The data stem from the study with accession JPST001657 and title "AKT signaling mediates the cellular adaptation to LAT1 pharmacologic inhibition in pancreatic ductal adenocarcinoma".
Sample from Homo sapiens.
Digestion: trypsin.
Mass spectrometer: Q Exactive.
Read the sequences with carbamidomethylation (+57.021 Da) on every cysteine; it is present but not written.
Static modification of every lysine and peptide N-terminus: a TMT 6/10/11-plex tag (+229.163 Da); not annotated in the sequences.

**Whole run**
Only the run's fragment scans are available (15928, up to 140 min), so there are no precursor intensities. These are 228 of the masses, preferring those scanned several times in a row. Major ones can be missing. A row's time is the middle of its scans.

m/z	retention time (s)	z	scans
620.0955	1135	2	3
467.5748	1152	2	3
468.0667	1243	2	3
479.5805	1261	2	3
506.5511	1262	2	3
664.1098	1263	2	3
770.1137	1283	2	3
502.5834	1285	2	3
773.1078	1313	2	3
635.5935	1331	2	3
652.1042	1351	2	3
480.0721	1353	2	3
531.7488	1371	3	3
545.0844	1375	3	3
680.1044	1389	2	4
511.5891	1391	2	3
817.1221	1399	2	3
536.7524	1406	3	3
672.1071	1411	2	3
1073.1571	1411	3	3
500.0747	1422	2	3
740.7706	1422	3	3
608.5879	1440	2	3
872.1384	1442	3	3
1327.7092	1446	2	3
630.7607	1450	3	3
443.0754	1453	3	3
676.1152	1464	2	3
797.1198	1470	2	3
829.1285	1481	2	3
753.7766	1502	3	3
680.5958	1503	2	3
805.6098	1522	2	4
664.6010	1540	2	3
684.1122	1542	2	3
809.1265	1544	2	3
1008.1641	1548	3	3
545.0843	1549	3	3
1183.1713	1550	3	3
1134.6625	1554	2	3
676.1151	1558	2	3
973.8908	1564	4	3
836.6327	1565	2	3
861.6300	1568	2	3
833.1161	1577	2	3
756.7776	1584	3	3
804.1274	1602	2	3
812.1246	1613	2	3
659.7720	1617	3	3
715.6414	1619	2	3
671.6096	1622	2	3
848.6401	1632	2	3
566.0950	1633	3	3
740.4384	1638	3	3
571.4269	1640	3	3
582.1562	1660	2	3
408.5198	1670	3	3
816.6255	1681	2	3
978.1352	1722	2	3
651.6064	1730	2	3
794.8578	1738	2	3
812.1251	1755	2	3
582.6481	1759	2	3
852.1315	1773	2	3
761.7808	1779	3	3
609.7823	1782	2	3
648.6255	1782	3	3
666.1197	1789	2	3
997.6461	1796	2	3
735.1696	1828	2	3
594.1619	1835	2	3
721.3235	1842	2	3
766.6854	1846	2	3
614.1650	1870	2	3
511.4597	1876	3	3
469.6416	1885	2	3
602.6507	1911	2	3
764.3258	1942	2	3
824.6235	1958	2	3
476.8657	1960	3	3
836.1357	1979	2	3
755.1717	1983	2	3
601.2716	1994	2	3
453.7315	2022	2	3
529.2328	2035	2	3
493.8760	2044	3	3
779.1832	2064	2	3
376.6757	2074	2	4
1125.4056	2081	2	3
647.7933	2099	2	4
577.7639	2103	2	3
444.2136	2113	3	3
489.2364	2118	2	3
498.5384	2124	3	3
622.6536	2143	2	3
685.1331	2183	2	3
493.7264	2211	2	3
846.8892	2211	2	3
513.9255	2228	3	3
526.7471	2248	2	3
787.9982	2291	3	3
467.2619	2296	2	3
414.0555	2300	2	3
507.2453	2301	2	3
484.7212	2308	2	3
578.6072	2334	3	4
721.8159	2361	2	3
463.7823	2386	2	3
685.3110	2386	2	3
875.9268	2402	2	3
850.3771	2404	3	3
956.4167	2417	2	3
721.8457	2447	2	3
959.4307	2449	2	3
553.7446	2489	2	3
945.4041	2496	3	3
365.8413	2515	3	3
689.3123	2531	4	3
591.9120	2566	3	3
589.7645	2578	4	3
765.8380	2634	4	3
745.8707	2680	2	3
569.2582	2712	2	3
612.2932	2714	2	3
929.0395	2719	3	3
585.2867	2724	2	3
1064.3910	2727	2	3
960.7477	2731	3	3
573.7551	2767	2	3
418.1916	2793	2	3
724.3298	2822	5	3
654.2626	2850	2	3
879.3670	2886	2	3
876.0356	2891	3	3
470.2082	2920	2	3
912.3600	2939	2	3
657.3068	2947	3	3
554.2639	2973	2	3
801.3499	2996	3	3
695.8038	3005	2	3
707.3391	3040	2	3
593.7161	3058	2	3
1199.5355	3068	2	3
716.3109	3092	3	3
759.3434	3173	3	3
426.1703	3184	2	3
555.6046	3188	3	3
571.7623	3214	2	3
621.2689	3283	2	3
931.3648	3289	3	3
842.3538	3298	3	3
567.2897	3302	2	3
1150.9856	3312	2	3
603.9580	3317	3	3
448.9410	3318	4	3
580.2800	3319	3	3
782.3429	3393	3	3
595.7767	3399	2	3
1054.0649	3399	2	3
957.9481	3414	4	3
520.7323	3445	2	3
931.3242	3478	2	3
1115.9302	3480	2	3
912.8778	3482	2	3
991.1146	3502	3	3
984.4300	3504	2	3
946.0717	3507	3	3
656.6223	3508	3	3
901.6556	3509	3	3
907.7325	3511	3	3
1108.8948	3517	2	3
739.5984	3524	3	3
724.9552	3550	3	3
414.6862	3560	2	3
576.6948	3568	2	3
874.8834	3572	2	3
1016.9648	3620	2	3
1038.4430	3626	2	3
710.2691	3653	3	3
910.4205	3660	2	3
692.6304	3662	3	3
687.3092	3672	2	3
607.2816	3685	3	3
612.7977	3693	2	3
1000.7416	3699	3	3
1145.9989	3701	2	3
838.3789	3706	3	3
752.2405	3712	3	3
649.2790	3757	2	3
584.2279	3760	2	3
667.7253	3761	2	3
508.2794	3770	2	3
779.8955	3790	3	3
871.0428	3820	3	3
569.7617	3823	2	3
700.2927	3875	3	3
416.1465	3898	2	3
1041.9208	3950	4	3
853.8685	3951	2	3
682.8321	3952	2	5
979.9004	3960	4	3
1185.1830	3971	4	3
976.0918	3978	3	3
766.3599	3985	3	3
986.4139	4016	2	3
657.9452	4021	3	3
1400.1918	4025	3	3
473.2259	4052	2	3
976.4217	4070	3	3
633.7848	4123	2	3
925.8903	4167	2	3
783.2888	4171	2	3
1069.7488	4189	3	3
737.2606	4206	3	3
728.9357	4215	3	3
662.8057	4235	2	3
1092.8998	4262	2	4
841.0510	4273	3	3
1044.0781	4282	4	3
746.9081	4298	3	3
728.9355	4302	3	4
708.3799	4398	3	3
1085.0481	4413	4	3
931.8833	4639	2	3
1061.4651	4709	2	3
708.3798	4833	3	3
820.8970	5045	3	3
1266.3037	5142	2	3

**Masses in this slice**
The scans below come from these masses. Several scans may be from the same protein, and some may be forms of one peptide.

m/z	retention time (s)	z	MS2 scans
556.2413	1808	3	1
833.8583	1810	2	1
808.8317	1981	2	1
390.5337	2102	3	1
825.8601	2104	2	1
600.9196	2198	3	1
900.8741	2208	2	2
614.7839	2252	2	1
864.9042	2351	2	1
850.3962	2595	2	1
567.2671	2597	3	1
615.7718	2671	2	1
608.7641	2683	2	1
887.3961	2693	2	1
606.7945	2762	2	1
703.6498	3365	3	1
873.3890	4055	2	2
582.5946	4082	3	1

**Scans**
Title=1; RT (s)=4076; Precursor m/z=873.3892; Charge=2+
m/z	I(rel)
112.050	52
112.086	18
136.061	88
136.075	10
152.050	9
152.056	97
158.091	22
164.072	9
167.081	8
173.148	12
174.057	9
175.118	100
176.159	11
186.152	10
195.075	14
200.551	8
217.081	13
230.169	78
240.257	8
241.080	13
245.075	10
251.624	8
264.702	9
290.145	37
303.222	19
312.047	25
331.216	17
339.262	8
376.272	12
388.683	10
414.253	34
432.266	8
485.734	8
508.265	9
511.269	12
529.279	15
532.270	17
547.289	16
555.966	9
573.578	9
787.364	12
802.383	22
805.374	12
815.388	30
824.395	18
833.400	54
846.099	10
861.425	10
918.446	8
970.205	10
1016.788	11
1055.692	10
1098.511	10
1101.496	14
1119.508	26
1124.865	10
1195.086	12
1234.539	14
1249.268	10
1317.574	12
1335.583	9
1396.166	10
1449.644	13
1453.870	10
Proposed sequence: TT(ph)DEELSELEDR (fair); alternatively TTDEELS(ph)ELEDR (speculative)
The doubt is over which residue is modified.
Source protein: Melanophilin (MLPH, Q9BV36)
Assignments (best match): y(1) +R 175.118, y(2) +D 290.145, y(4) +LE 532.270, y(7) +LSE 861.425, y(9) +EE 1119.508, y(10) +D 1234.539, b(1) +T 331.216, y(1)-NH3 158.091, y(9)-H2O 1101.496, y(11)-H3PO4 1317.574, b(2)-H3PO4 414.253, b(3)-H3PO4 529.279, b(5)-H3PO4 787.364, a(1) 303.222, p-H3PO4 2+ 824.395, imm. R-NH3 112.086, intact tag 230.169

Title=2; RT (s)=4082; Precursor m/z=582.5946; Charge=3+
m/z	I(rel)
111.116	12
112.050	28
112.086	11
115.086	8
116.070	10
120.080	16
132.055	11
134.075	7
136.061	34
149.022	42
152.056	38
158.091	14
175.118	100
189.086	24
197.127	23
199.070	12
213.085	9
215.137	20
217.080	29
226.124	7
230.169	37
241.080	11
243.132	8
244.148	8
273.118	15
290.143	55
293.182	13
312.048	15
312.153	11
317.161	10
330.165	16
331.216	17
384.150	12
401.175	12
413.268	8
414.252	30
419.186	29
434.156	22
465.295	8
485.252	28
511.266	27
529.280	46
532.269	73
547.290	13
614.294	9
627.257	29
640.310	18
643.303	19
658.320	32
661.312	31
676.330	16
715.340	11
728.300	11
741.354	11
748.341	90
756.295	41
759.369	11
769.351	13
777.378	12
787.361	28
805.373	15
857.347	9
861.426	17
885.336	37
Proposed sequence: TT(ph)DEELSELEDR (firm)
Source protein: Melanophilin (MLPH, Q9BV36)
Assignments: y(1) +R 175.118, y(2) +D 290.143, y(3) +E 419.186, y(4) +L 532.269, y(5) +E 661.312, y(6) +S 748.341, y(7) +L 861.426, b(1) +T 331.216, b(3) +T(ph)D 627.257, b(4) +E 756.295, b(5) +E 885.336, y(1)-NH3 158.091, y(2)-NH3 273.118, y(3)-H2O 401.175, y(5)-H2O 643.303, b(2)-H3PO4 414.252, b(3)-H3PO4 529.280, b(4)-H3PO4 658.320, b(5)-H3PO4 787.361, a(4) 728.300, a(5) 857.347, internal-SE-CO 189.086, internal-SE-H2O 199.070, internal-EL-CO 215.137, internal-SE 217.080, internal-EL 243.132, internal-ELS-H2O 312.153, internal-ELS 330.165, imm. R-NH3 112.086, intact tag 230.169

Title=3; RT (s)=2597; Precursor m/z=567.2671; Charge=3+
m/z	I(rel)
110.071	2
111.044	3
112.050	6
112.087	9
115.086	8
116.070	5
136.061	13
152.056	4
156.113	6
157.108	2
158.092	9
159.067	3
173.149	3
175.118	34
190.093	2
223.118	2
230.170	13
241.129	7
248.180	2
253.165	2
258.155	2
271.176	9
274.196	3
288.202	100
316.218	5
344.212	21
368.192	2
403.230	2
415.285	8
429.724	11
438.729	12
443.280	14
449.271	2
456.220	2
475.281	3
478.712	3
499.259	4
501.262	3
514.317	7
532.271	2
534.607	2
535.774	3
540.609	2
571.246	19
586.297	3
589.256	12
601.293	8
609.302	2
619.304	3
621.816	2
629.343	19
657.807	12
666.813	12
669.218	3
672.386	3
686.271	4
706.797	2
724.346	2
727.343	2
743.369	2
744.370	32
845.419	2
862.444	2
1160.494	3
Proposed sequence: NVADDTRS(ph)EDLR (good)
Source protein: Serine/arginine-rich splicing factor 10 (SRSF10, O75494)
Assignments: y(1) +R 175.118, y(2) +L 288.202, y(3) +D 403.230, y(4) +E 532.271, y(7) 2+ +TRS(ph) 478.712, b(1) +N 344.212, b(2) +V 443.280, b(3) +A 514.317, b(4) +D 629.343, b(5) +D 744.370, b(6) +T 845.419, b(7) 2+ +R 501.262, b(10) 2+ +S(ph)ED 706.797, y(1)-H2O 157.108, y(1)-NH3 158.092, y(2)-NH3 271.176, y(5)-H3PO4 601.293, y(7)-H3PO4 2+ 429.724, b(5)-NH3 727.343, b(8)-H3PO4 2+ 535.774, b(10)-H3PO4 2+ 657.807, a(1) 316.218, a(2) 415.285, p-H3PO4 3+ 534.607, internal-TR 258.155, imm. R-NH3 112.087, intact tag 230.170

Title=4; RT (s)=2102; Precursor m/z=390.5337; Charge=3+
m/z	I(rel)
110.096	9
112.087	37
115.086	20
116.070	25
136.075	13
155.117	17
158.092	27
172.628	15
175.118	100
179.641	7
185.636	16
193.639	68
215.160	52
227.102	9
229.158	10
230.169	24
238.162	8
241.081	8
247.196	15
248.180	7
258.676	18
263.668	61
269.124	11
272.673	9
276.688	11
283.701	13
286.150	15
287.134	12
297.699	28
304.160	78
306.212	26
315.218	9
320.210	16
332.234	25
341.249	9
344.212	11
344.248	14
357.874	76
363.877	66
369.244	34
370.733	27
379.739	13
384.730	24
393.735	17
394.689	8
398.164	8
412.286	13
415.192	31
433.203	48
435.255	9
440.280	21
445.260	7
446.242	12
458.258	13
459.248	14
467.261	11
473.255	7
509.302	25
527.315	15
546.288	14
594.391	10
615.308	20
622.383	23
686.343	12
Proposed sequence: RAS(ph)LEER (firm)
Source protein: Peroxisome biogenesis factor 10 (PEX10, O60683)
Assignments: y(1) +R 175.118, y(2) +E 304.160, y(3) +E 433.203, y(4) +L 546.288, b(1) 2+ +R 193.639, b(2) 2+ +A 229.158, y(1)-NH3 158.092, y(2)-H2O 286.150, y(2)-NH3 287.134, y(3)-H2O 415.192, y(5)-H3PO4 615.308, y(6)-H3PO4 686.343, b(2)-NH3 440.280, b(3)-H3PO4 2+ 263.668, b(4)-H3PO4 2+ 320.210, b(5)-H3PO4 2+ 384.730, p-H3PO4 3+ 357.874, imm. R-NH3 112.087, intact tag 230.169

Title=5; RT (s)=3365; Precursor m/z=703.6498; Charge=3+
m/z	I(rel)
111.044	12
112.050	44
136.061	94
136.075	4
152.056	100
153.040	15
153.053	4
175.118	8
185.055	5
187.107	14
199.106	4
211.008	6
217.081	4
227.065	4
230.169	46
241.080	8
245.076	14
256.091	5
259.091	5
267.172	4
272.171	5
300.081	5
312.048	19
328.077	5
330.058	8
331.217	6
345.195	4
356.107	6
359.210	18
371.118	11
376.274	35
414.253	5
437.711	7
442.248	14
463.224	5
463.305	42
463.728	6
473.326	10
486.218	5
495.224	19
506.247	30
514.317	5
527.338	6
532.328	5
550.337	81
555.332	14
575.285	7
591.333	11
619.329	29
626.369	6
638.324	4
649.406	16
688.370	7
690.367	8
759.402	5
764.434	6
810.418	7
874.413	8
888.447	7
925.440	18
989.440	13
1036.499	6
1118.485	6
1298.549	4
Proposed sequence: EM(ox)LAS(ph)DDEEDVSSK (firm)
Source protein: Nexilin (NEXN, Q0ZGT2)
Assignments: y(1) +K 376.274, y(2) +S 463.305, y(3) +S 550.337, y(4) +V 649.406, y(5) +D 764.434, b(1) +E 359.210, b(2) +M(ox) 506.247, b(3) +L 619.329, b(4) +A 690.367, y(3)-H2O 532.328, b(2)-CH4SO 442.248, b(3)-CH4SO 555.332, b(4)-CH4SO 626.369, b(6)-H3PO4 874.413, b(7)-H3PO4 989.440, b(8)-H3PO4 1118.485, a(1) 331.217, a(3) 591.333, intact tag 230.169

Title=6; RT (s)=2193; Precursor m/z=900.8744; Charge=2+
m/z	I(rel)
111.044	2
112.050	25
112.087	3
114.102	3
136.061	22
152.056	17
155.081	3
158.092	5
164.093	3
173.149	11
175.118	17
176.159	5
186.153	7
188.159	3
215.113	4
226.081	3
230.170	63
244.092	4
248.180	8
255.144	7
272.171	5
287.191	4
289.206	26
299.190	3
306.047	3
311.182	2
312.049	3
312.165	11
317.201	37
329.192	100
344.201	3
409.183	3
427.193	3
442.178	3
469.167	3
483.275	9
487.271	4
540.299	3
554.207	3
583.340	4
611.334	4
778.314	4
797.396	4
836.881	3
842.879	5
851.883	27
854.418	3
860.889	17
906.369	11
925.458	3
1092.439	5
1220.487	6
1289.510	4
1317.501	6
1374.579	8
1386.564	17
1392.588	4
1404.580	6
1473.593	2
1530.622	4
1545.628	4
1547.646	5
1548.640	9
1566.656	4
Proposed sequence: SPS(ph)GAGEGASCSDGPR (fair); alternatively S(ph)PSGAGEGASCSDGPR (speculative)
The doubt is over which residue is modified.
Source protein: G protein-regulated inducer of neurite outgrowth 1 (GPRIN1, Q7Z2K8)
Assignments (best match): y(1) +R 175.118, y(2) +P 272.171, y(3) +G 329.192, y(7) 778.314, y(9) +GA 906.369, y(11) +GE 1092.439, y(13) +GA 1220.487, b(1) +S 317.201, y(1)-NH3 158.092, y(2)-NH3 255.144, y(3)-H2O 311.182, y(3)-NH3 312.165, y(4)-NH3 427.193, y(14)-H3PO4 1289.510, y(15)-H3PO4 1386.564, b(3)-H3PO4 483.275, b(4)-H3PO4 540.299, b(5)-H3PO4 611.334, b(7)-H3PO4 797.396, b(8)-H3PO4 854.418, b(9)-H3PO4 925.458, b(13)-H3PO4 1374.579, a(1) 289.206, p-H3PO4 2+ 851.883, internal-GP 155.081, internal-GEG-H2O 226.081, internal-GEG 244.092, imm. R-NH3 112.087, intact tag 230.170

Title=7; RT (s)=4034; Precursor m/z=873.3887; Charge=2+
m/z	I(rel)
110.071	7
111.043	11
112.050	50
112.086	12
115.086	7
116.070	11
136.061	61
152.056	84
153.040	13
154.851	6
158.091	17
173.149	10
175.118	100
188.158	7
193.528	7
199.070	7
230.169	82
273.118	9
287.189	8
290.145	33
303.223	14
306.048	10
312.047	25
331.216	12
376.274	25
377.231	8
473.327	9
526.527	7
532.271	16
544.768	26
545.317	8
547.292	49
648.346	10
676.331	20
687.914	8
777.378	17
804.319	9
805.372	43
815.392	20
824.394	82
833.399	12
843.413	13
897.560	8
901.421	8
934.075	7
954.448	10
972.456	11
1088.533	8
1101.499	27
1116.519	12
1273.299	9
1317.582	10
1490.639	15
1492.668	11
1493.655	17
Same neutral mass as scan 2, at another charge. A modification may sit on another residue here, which would move the fragments between the two sites. The peaks in common include scan 2's b(1), y(1), y(2) and y(4).
Proposed sequence: TTDEELS(ph)ELEDR (firm)
Source protein: Melanophilin (MLPH, Q9BV36)
Assignments: y(1) +R 175.118, y(2) +D 290.145, y(4) +LE 532.271, b(1) +T 331.216, b(3) +TD 547.292, b(4) +E 676.331, b(5) +E 805.372, y(1)-NH3 158.091, y(2)-NH3 273.118, y(7)-H3PO4 843.413, y(8)-H3PO4 972.456, y(9)-H3PO4 1101.499, y(11)-H3PO4 1317.582, b(8)-H3PO4 1116.519, a(1) 303.223, a(5) 777.378, p-H3PO4 2+ 824.394, imm. R-NH3 112.086, intact tag 230.169

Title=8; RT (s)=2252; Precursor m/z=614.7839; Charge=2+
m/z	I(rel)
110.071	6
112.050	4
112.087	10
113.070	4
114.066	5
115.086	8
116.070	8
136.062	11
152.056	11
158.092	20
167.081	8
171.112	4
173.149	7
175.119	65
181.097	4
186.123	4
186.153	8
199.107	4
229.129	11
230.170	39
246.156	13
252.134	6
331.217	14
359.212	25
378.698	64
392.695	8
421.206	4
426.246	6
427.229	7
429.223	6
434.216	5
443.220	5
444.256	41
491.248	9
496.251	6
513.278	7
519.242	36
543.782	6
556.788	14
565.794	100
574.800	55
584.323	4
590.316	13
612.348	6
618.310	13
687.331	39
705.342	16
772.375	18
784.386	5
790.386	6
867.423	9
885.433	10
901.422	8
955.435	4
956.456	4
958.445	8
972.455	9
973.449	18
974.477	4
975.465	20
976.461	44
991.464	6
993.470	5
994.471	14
Proposed sequence: ECVS(ph)PTAR (firm)
Source protein: Oxysterol-binding protein-related protein 5 (OSBPL5, Q9H0X9)
Assignments: y(1) +R 175.119, y(2) +A 246.156, y(4) +PT 444.256, b(1) +E 359.212, b(2) +C 519.242, b(3) +V 618.310, y(1)-NH3 158.092, y(2)-NH3 229.129, y(4)-H2O 426.246, y(4)-NH3 427.229, y(5)-H3PO4 513.278, y(6)-H3PO4 612.348, y(7)-H3PO4 772.375, b(4)-H3PO4 687.331, b(5)-H3PO4 784.386, b(6)-H3PO4 885.433, a(1) 331.217, a(2) 491.248, a(3) 590.316, p-H3PO4 2+ 565.794, internal-PT-CO 171.112, internal-PT-H2O 181.097, internal-PT 199.107, imm. R-NH3 112.087, intact tag 230.170

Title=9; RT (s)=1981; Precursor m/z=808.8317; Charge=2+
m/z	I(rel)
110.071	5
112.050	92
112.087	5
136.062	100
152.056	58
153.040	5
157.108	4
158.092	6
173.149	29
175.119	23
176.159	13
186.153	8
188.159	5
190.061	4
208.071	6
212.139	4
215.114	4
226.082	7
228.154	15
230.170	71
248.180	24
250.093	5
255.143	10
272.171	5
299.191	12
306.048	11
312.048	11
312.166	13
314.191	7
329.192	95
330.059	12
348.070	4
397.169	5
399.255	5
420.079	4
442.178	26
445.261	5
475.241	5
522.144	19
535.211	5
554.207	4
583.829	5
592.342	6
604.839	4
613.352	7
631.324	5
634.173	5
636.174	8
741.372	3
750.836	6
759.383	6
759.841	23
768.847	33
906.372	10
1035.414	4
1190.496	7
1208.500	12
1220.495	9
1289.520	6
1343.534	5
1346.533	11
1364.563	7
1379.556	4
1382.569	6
Proposed sequence: S(ph)GAGEGASCSDGPR (good)
Source protein: G protein-regulated inducer of neurite outgrowth 1 (GPRIN1, Q7Z2K8)
Assignments: y(1) +R 175.119, y(2) +P 272.171, y(3) +G 329.192, y(9) 906.372, y(10) +E 1035.414, y(13) +GAG 1220.495, b(1) +S(ph) 397.169, y(1)-H2O 157.108, y(1)-NH3 158.092, y(2)-NH3 255.143, y(3)-NH3 312.166, b(7)-H3PO4 741.372, b(11)-H3PO4 1190.496, p-H3PO4 2+ 759.841, imm. R-NH3 112.087, intact tag 230.170

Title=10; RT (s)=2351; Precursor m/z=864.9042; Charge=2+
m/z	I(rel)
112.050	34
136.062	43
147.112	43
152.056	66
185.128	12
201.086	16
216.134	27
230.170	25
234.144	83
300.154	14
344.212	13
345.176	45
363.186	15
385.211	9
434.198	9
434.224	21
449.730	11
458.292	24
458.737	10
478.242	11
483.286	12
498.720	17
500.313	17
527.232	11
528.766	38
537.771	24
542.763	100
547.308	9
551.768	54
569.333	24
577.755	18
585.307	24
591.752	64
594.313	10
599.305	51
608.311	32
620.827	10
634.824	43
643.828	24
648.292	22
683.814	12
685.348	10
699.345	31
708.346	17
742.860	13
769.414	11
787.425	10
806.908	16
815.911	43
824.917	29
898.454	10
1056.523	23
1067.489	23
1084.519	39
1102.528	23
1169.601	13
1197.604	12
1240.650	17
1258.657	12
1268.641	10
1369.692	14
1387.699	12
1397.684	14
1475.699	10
Proposed sequence: unassigned

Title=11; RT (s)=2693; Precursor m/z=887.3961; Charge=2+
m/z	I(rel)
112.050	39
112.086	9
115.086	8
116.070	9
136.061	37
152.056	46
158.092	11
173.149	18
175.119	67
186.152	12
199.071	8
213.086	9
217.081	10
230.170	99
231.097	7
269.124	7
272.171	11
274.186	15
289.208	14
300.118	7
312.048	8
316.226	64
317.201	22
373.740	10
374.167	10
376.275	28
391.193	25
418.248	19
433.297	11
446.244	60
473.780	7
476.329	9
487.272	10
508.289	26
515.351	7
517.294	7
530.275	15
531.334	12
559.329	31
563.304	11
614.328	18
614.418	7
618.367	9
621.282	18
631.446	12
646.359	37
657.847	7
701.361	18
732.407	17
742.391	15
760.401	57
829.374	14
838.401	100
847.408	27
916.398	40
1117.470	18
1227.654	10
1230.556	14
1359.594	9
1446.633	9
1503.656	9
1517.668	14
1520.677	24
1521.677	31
Proposed sequence: SELSNPS(ph)ETESER (firm)
Source protein: RNA-binding protein FXR1 (FXR1, P51114)
Assignments: y(1) +R 175.119, y(3) +SE 391.193, y(5) +TE 621.282, b(1) +S 317.201, b(2) +E 446.244, b(3) +L 559.329, b(4) +S 646.359, b(5) +N 760.401, y(1)-NH3 158.092, y(3)-NH3 374.167, y(8)-H3PO4 916.398, y(10)-H3PO4 1117.470, y(11)-H3PO4 1230.556, y(12)-H3PO4 1359.594, b(5)-H2O 742.391, a(1) 289.208, a(2) 418.248, a(3) 531.334, a(4) 618.367, a(5) 732.407, p-H3PO4 2+ 838.401, internal-ES-H2O 199.071, internal-ET-H2O 213.086, internal-ES 217.081, internal-ET 231.097, imm. R-NH3 112.086, intact tag 230.170

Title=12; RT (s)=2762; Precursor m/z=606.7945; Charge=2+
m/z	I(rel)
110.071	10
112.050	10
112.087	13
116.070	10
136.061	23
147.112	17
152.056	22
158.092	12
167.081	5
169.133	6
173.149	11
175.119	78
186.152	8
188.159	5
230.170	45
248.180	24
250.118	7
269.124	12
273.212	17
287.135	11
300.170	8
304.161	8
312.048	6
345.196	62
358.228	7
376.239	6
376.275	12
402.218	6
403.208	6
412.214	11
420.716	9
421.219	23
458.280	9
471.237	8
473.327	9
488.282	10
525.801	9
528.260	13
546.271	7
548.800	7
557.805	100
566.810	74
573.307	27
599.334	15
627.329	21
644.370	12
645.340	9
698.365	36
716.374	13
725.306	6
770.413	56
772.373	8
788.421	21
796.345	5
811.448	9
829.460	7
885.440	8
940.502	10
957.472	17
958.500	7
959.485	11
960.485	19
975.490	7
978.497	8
Proposed sequence: DGINS(ph)LER (fair)
Source protein: Lysine-specific demethylase 5B (KDM5B, Q9UGL1), if the peptide is right
Assignments: y(1) +R 175.119, y(2) +E 304.161, b(1) +D 345.196, b(2) +G 402.218, b(5) +INS(ph) 796.345, y(1)-NH3 158.092, y(2)-NH3 287.135, y(7)-H3PO4 770.413, b(5)-H3PO4 698.365, b(6)-H3PO4 811.448, p-H3PO4 2+ 557.805, imm. R-NH3 112.087, intact tag 230.170

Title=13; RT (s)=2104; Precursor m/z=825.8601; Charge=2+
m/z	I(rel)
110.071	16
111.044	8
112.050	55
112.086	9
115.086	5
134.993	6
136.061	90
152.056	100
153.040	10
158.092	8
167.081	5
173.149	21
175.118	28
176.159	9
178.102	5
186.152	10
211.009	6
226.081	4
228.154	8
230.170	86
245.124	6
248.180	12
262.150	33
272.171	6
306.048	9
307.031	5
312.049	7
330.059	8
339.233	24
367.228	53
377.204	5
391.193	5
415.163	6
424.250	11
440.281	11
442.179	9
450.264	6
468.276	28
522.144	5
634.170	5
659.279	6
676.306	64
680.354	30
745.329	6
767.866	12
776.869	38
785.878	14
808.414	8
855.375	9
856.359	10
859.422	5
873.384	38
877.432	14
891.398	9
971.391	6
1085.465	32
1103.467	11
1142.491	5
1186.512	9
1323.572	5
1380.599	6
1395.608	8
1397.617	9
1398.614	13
Proposed sequence: HTPDQS(ph)PGMESR (firm)
Source protein: G protein-regulated inducer of neurite outgrowth 1 (GPRIN1, Q7Z2K8)
Assignments: y(1) +R 175.118, y(2) +S 262.150, y(3) +E 391.193, y(6) +PGM 676.306, b(1) +H 367.228, b(2) +T 468.276, b(4) +PD 680.354, b(5) +Q 808.414, y(1)-NH3 158.092, y(2)-NH3 245.124, y(6)-NH3 659.279, y(7)-H3PO4 745.329, y(8)-H3PO4 873.384, y(10)-H3PO4 1085.465, y(11)-H3PO4 1186.512, b(2)-H2O 450.264, b(6)-H3PO4 877.432, a(1) 339.233, a(2) 440.281, p-H3PO4 2+ 776.869, internal-PGME 415.163, imm. H 110.071, imm. R-NH3 112.086, intact tag 230.170

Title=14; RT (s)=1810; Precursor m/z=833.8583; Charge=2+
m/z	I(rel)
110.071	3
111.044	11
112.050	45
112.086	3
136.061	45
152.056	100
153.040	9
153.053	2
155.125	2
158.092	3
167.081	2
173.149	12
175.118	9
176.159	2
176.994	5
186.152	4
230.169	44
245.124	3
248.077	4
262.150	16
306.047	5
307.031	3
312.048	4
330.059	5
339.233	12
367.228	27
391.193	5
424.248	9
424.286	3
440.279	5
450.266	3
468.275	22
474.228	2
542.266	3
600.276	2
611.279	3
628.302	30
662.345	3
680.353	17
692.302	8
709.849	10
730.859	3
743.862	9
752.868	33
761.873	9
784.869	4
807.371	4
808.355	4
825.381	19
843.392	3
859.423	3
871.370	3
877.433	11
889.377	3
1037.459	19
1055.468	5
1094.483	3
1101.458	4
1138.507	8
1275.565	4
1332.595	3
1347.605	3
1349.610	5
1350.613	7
Relative to scan 13, the neutral mass is about 16.00 Da heavier. Recurring here: scan 13's b(1), b(2), b(4), y(1), y(2) and y(3). Shifted by that mass: that scan's y(6) to 692.302.
Proposed sequence: HTPDQS(ph)PGM(ox)ESR (firm)
Source protein: G protein-regulated inducer of neurite outgrowth 1 (GPRIN1, Q7Z2K8)
Assignments: y(1) +R 175.118, y(2) +S 262.150, y(3) +E 391.193, y(6) +PGM(ox) 692.302, b(1) +H 367.228, b(2) +T 468.275, b(4) +PD 680.353, y(1)-NH3 158.092, y(2)-NH3 245.124, y(4)-CH4SO 474.228, y(6)-CH4SO 628.302, y(8)-H3PO4 889.377, y(10)-H3PO4 1101.458, b(2)-H2O 450.266, b(4)-H2O 662.345, b(6)-H3PO4 877.433, a(1) 339.233, a(2) 440.279, p-H3PO4 2+ 784.869, imm. H 110.071, imm. R-NH3 112.086, intact tag 230.169

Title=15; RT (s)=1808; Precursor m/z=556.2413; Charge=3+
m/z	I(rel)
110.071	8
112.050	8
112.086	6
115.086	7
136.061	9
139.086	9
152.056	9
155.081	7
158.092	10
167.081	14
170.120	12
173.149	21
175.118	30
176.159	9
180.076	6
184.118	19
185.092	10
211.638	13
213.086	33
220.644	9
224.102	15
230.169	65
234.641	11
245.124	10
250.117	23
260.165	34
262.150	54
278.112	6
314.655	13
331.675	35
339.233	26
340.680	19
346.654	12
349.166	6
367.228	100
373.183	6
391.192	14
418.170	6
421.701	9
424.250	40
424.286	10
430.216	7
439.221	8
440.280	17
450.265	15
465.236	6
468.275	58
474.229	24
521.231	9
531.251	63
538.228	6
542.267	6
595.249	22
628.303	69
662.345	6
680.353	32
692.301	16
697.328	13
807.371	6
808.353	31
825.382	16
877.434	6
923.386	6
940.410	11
The same neutral mass as scan 14, at another charge and at about the same time. Shared peaks include that scan's b(1), b(2), b(4), y(1), y(2), y(3) and y(6).
Proposed sequence: HTPDQS(ph)PGM(ox)ESR (firm)
Source protein: G protein-regulated inducer of neurite outgrowth 1 (GPRIN1, Q7Z2K8)
Assignments: y(1) +R 175.118, y(2) +S 262.150, y(3) +E 391.192, y(4) +M(ox) 538.228, y(5) +G 595.249, y(6) +P 692.301, y(6) 2+ 346.654, b(1) +H 367.228, b(1) 2+ 184.118, b(2) +T 468.275, b(2) 2+ 234.641, b(4) +PD 680.353, b(4) 2+ 340.680, y(1)-NH3 158.092, y(2)-NH3 245.124, y(3)-H2O 373.183, y(4)-CH4SO 474.229, y(5)-CH4SO 531.251, y(6)-CH4SO 628.303, y(6)-CH4SO 2+ 314.655, b(2)-H2O 450.265, b(4)-H2O 662.345, b(4)-H2O 2+ 331.675, b(6)-H3PO4 877.434, b(6)-H3PO4 2+ 439.221, a(1) 339.233, a(2) 440.280, internal-PG 155.081, internal-PD-CO 185.092, internal-PD 213.086, imm. H 110.071, imm. R-NH3 112.086, intact tag 230.169

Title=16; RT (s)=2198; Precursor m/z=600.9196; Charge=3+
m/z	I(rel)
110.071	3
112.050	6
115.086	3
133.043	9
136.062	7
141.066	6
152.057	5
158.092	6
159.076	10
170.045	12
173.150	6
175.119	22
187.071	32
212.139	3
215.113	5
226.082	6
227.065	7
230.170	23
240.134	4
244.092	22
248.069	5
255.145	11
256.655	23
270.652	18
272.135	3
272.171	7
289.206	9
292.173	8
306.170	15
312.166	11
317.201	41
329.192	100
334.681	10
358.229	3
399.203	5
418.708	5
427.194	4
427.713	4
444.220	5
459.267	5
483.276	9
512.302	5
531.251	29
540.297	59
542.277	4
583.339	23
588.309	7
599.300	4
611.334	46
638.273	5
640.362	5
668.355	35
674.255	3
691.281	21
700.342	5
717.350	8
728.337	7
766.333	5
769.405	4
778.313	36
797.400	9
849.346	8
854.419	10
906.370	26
Against scan 9, the neutral mass is about 184.09 Da heavier. The peaks in common include scan 9's y(1), y(2), y(3) and y(9).
Proposed sequence: SPS(ph)GAGEGASCSDGPR (good)
Source protein: G protein-regulated inducer of neurite outgrowth 1 (GPRIN1, Q7Z2K8)
Assignments: y(1) +R 175.119, y(2) +P 272.171, y(3) +G 329.192, y(4) +D 444.220, y(5) +S 531.251, y(6) +C 691.281, y(7) +S 778.313, y(8) +A 849.346, y(9) +G 906.370, b(1) +S 317.201, b(4) +PS(ph)G 638.273, b(6) +AG 766.333, y(1)-NH3 158.092, y(2)-NH3 255.145, y(3)-NH3 312.166, y(4)-NH3 427.194, y(6)-NH3 674.255, b(3)-H3PO4 483.276, b(4)-H3PO4 540.297, b(5)-H3PO4 611.334, b(6)-H3PO4 668.355, b(7)-H3PO4 797.400, b(8)-H3PO4 854.419, a(1) 289.206, internal-AS-H2O 141.066, internal-AS 159.076, internal-GE 187.071, internal-GEG-H2O 226.082, internal-GEG 244.092, internal-SC 248.069, imm. C(cam) 133.043, intact tag 230.170

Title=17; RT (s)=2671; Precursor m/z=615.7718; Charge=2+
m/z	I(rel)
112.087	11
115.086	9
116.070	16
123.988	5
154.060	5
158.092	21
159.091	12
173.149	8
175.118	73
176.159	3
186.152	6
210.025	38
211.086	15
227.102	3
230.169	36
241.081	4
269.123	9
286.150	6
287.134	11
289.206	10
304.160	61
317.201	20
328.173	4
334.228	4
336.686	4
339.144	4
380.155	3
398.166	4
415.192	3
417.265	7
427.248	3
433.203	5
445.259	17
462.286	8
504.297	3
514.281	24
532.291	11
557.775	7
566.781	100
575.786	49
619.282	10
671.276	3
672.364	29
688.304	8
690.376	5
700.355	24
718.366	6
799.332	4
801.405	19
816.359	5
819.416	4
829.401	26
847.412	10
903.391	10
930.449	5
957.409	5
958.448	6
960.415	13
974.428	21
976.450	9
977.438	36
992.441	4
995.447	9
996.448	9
Proposed sequence: SQS(ph)WEER (firm)
Source protein: GRB10-interacting GYF protein 2 (GIGYF2, Q6Y7W6)
Assignments: y(1) +R 175.118, y(2) +E 304.160, y(3) +E 433.203, y(4) +W 619.282, b(1) +S 317.201, b(2) +Q 445.259, y(1)-NH3 158.092, y(2)-H2O 286.150, y(2)-NH3 287.134, y(3)-H2O 415.192, y(5)-H3PO4 688.304, y(6)-H3PO4 816.359, b(2)-H2O 427.248, b(3)-H3PO4 514.281, b(4)-H3PO4 700.355, b(5)-H3PO4 829.401, b(6)-H3PO4 958.448, a(1) 289.206, a(2) 417.265, p-H3PO4 2+ 566.781, imm. R-NH3 112.087, imm. W 159.091, intact tag 230.169

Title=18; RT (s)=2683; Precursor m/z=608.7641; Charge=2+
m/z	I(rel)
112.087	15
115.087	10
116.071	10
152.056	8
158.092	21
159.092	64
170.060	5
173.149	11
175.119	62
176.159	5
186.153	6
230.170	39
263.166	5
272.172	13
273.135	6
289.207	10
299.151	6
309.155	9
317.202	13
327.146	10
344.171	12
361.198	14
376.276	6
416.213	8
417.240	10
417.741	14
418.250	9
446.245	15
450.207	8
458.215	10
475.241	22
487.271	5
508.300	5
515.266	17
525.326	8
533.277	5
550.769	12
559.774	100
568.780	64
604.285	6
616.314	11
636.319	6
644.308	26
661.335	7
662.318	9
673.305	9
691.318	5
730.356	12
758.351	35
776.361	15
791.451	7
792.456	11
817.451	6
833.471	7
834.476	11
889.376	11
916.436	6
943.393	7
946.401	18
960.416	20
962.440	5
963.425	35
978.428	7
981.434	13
Proposed sequence: SES(ph)ENWR (firm)
Source protein: GRB10-interacting GYF protein 2 (GIGYF2, Q6Y7W6)
Assignments: y(1) +R 175.119, y(2) +W 361.198, y(3) +N 475.241, y(4) +E 604.285, b(1) +S 317.202, b(2) +E 446.245, y(1)-NH3 158.092, y(2)-NH3 344.171, y(3)-NH3 458.215, y(5)-H3PO4 673.305, b(3)-H3PO4 515.266, b(4)-H3PO4 644.308, b(5)-H3PO4 758.351, a(1) 289.207, a(2) 418.250, p-H3PO4 2+ 559.774, imm. R-NH3 112.087, imm. W 159.092, intact tag 230.170

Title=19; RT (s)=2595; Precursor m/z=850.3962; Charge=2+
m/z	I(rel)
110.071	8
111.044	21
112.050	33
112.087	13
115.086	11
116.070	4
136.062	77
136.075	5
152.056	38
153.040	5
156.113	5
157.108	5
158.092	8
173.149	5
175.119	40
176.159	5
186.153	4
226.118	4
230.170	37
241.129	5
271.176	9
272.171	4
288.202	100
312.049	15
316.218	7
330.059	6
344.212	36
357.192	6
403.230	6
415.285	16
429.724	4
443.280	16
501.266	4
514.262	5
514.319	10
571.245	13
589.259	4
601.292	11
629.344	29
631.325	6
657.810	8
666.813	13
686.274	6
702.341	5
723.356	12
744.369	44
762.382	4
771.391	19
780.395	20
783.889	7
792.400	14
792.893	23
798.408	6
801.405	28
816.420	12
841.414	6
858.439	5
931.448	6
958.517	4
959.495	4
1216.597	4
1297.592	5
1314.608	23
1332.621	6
The same neutral mass as scan 3, at another charge and at about the same time. The peaks in common include that scan's b(2), b(3), b(4), b(5), b(7) 2+, y(1), y(2) and y(3).
Proposed sequence: NVADDTRS(ph)EDLR (good)
Source protein: Serine/arginine-rich splicing factor 10 (SRSF10, O75494)
Assignments: y(1) +R 175.119, y(2) +L 288.202, y(3) +D 403.230, b(1) +N 344.212, b(2) +V 443.280, b(3) +A 514.319, b(4) +D 629.344, b(5) +D 744.369, b(7) 2+ +TR 501.266, y(1)-H2O 157.108, y(1)-NH3 158.092, y(2)-NH3 271.176, y(4)-H2O 514.262, y(5)-H3PO4 601.292, y(7)-H3PO4 858.439, y(7)-H3PO4 2+ 429.724, b(10)-H3PO4 1314.608, b(10)-H3PO4 2+ 657.810, a(1) 316.218, a(2) 415.285, p-H3PO4 2+ 801.405, imm. R-NH3 112.087, intact tag 230.170

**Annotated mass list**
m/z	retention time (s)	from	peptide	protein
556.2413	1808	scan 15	HTPDQS(ph)PGM(ox)ESR	GPRIN1
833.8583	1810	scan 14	HTPDQS(ph)PGM(ox)ESR	GPRIN1
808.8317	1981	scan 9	S(ph)GAGEGASCSDGPR	GPRIN1
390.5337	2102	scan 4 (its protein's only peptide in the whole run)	RAS(ph)LEER	PEX10 (rests on one peptide)
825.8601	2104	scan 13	HTPDQS(ph)PGMESR	GPRIN1
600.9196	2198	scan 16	SPS(ph)GAGEGASCSDGPR	GPRIN1
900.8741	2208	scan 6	SPS(ph)GAGEGASCSDGPR (site uncertain)	GPRIN1
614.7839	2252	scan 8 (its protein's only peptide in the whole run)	ECVS(ph)PTAR	OSBPL5 (rests on one peptide)
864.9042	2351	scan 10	no label	-
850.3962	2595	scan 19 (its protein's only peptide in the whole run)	NVADDTRS(ph)EDLR	SRSF10 (rests on one peptide)
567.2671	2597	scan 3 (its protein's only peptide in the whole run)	NVADDTRS(ph)EDLR	SRSF10 (rests on one peptide)
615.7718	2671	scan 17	SQS(ph)WEER	GIGYF2
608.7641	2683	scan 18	SES(ph)ENWR	GIGYF2
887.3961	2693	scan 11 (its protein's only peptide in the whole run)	SELSNPS(ph)ETESER	FXR1 (rests on one peptide)
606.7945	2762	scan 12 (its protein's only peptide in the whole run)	DGINS(ph)LER (uncertain)	KDM5B, if the peptide is right (rests on one peptide)
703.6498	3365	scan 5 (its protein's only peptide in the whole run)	EM(ox)LAS(ph)DDEEDVSSK	NEXN (rests on one peptide)
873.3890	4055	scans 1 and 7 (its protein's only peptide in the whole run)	TTDEELS(ph)ELEDR	MLPH (rests on one peptide)
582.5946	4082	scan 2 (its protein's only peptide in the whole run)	TT(ph)DEELSELEDR	MLPH (rests on one peptide)

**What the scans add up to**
- Scans 6, 9, 13, 14, 15 and 16: 3 peptides of G protein-regulated inducer of neurite outgrowth 1 (GPRIN1, Q7Z2K8). These scans cover residues 59-70 and 73-88 of its 1008 residues.
- Scans 17 and 18: 2 peptides of GRB10-interacting GYF protein 2 (GIGYF2, Q6Y7W6). These scans cover residues 158-164 and 199-205 of its 1299 residues.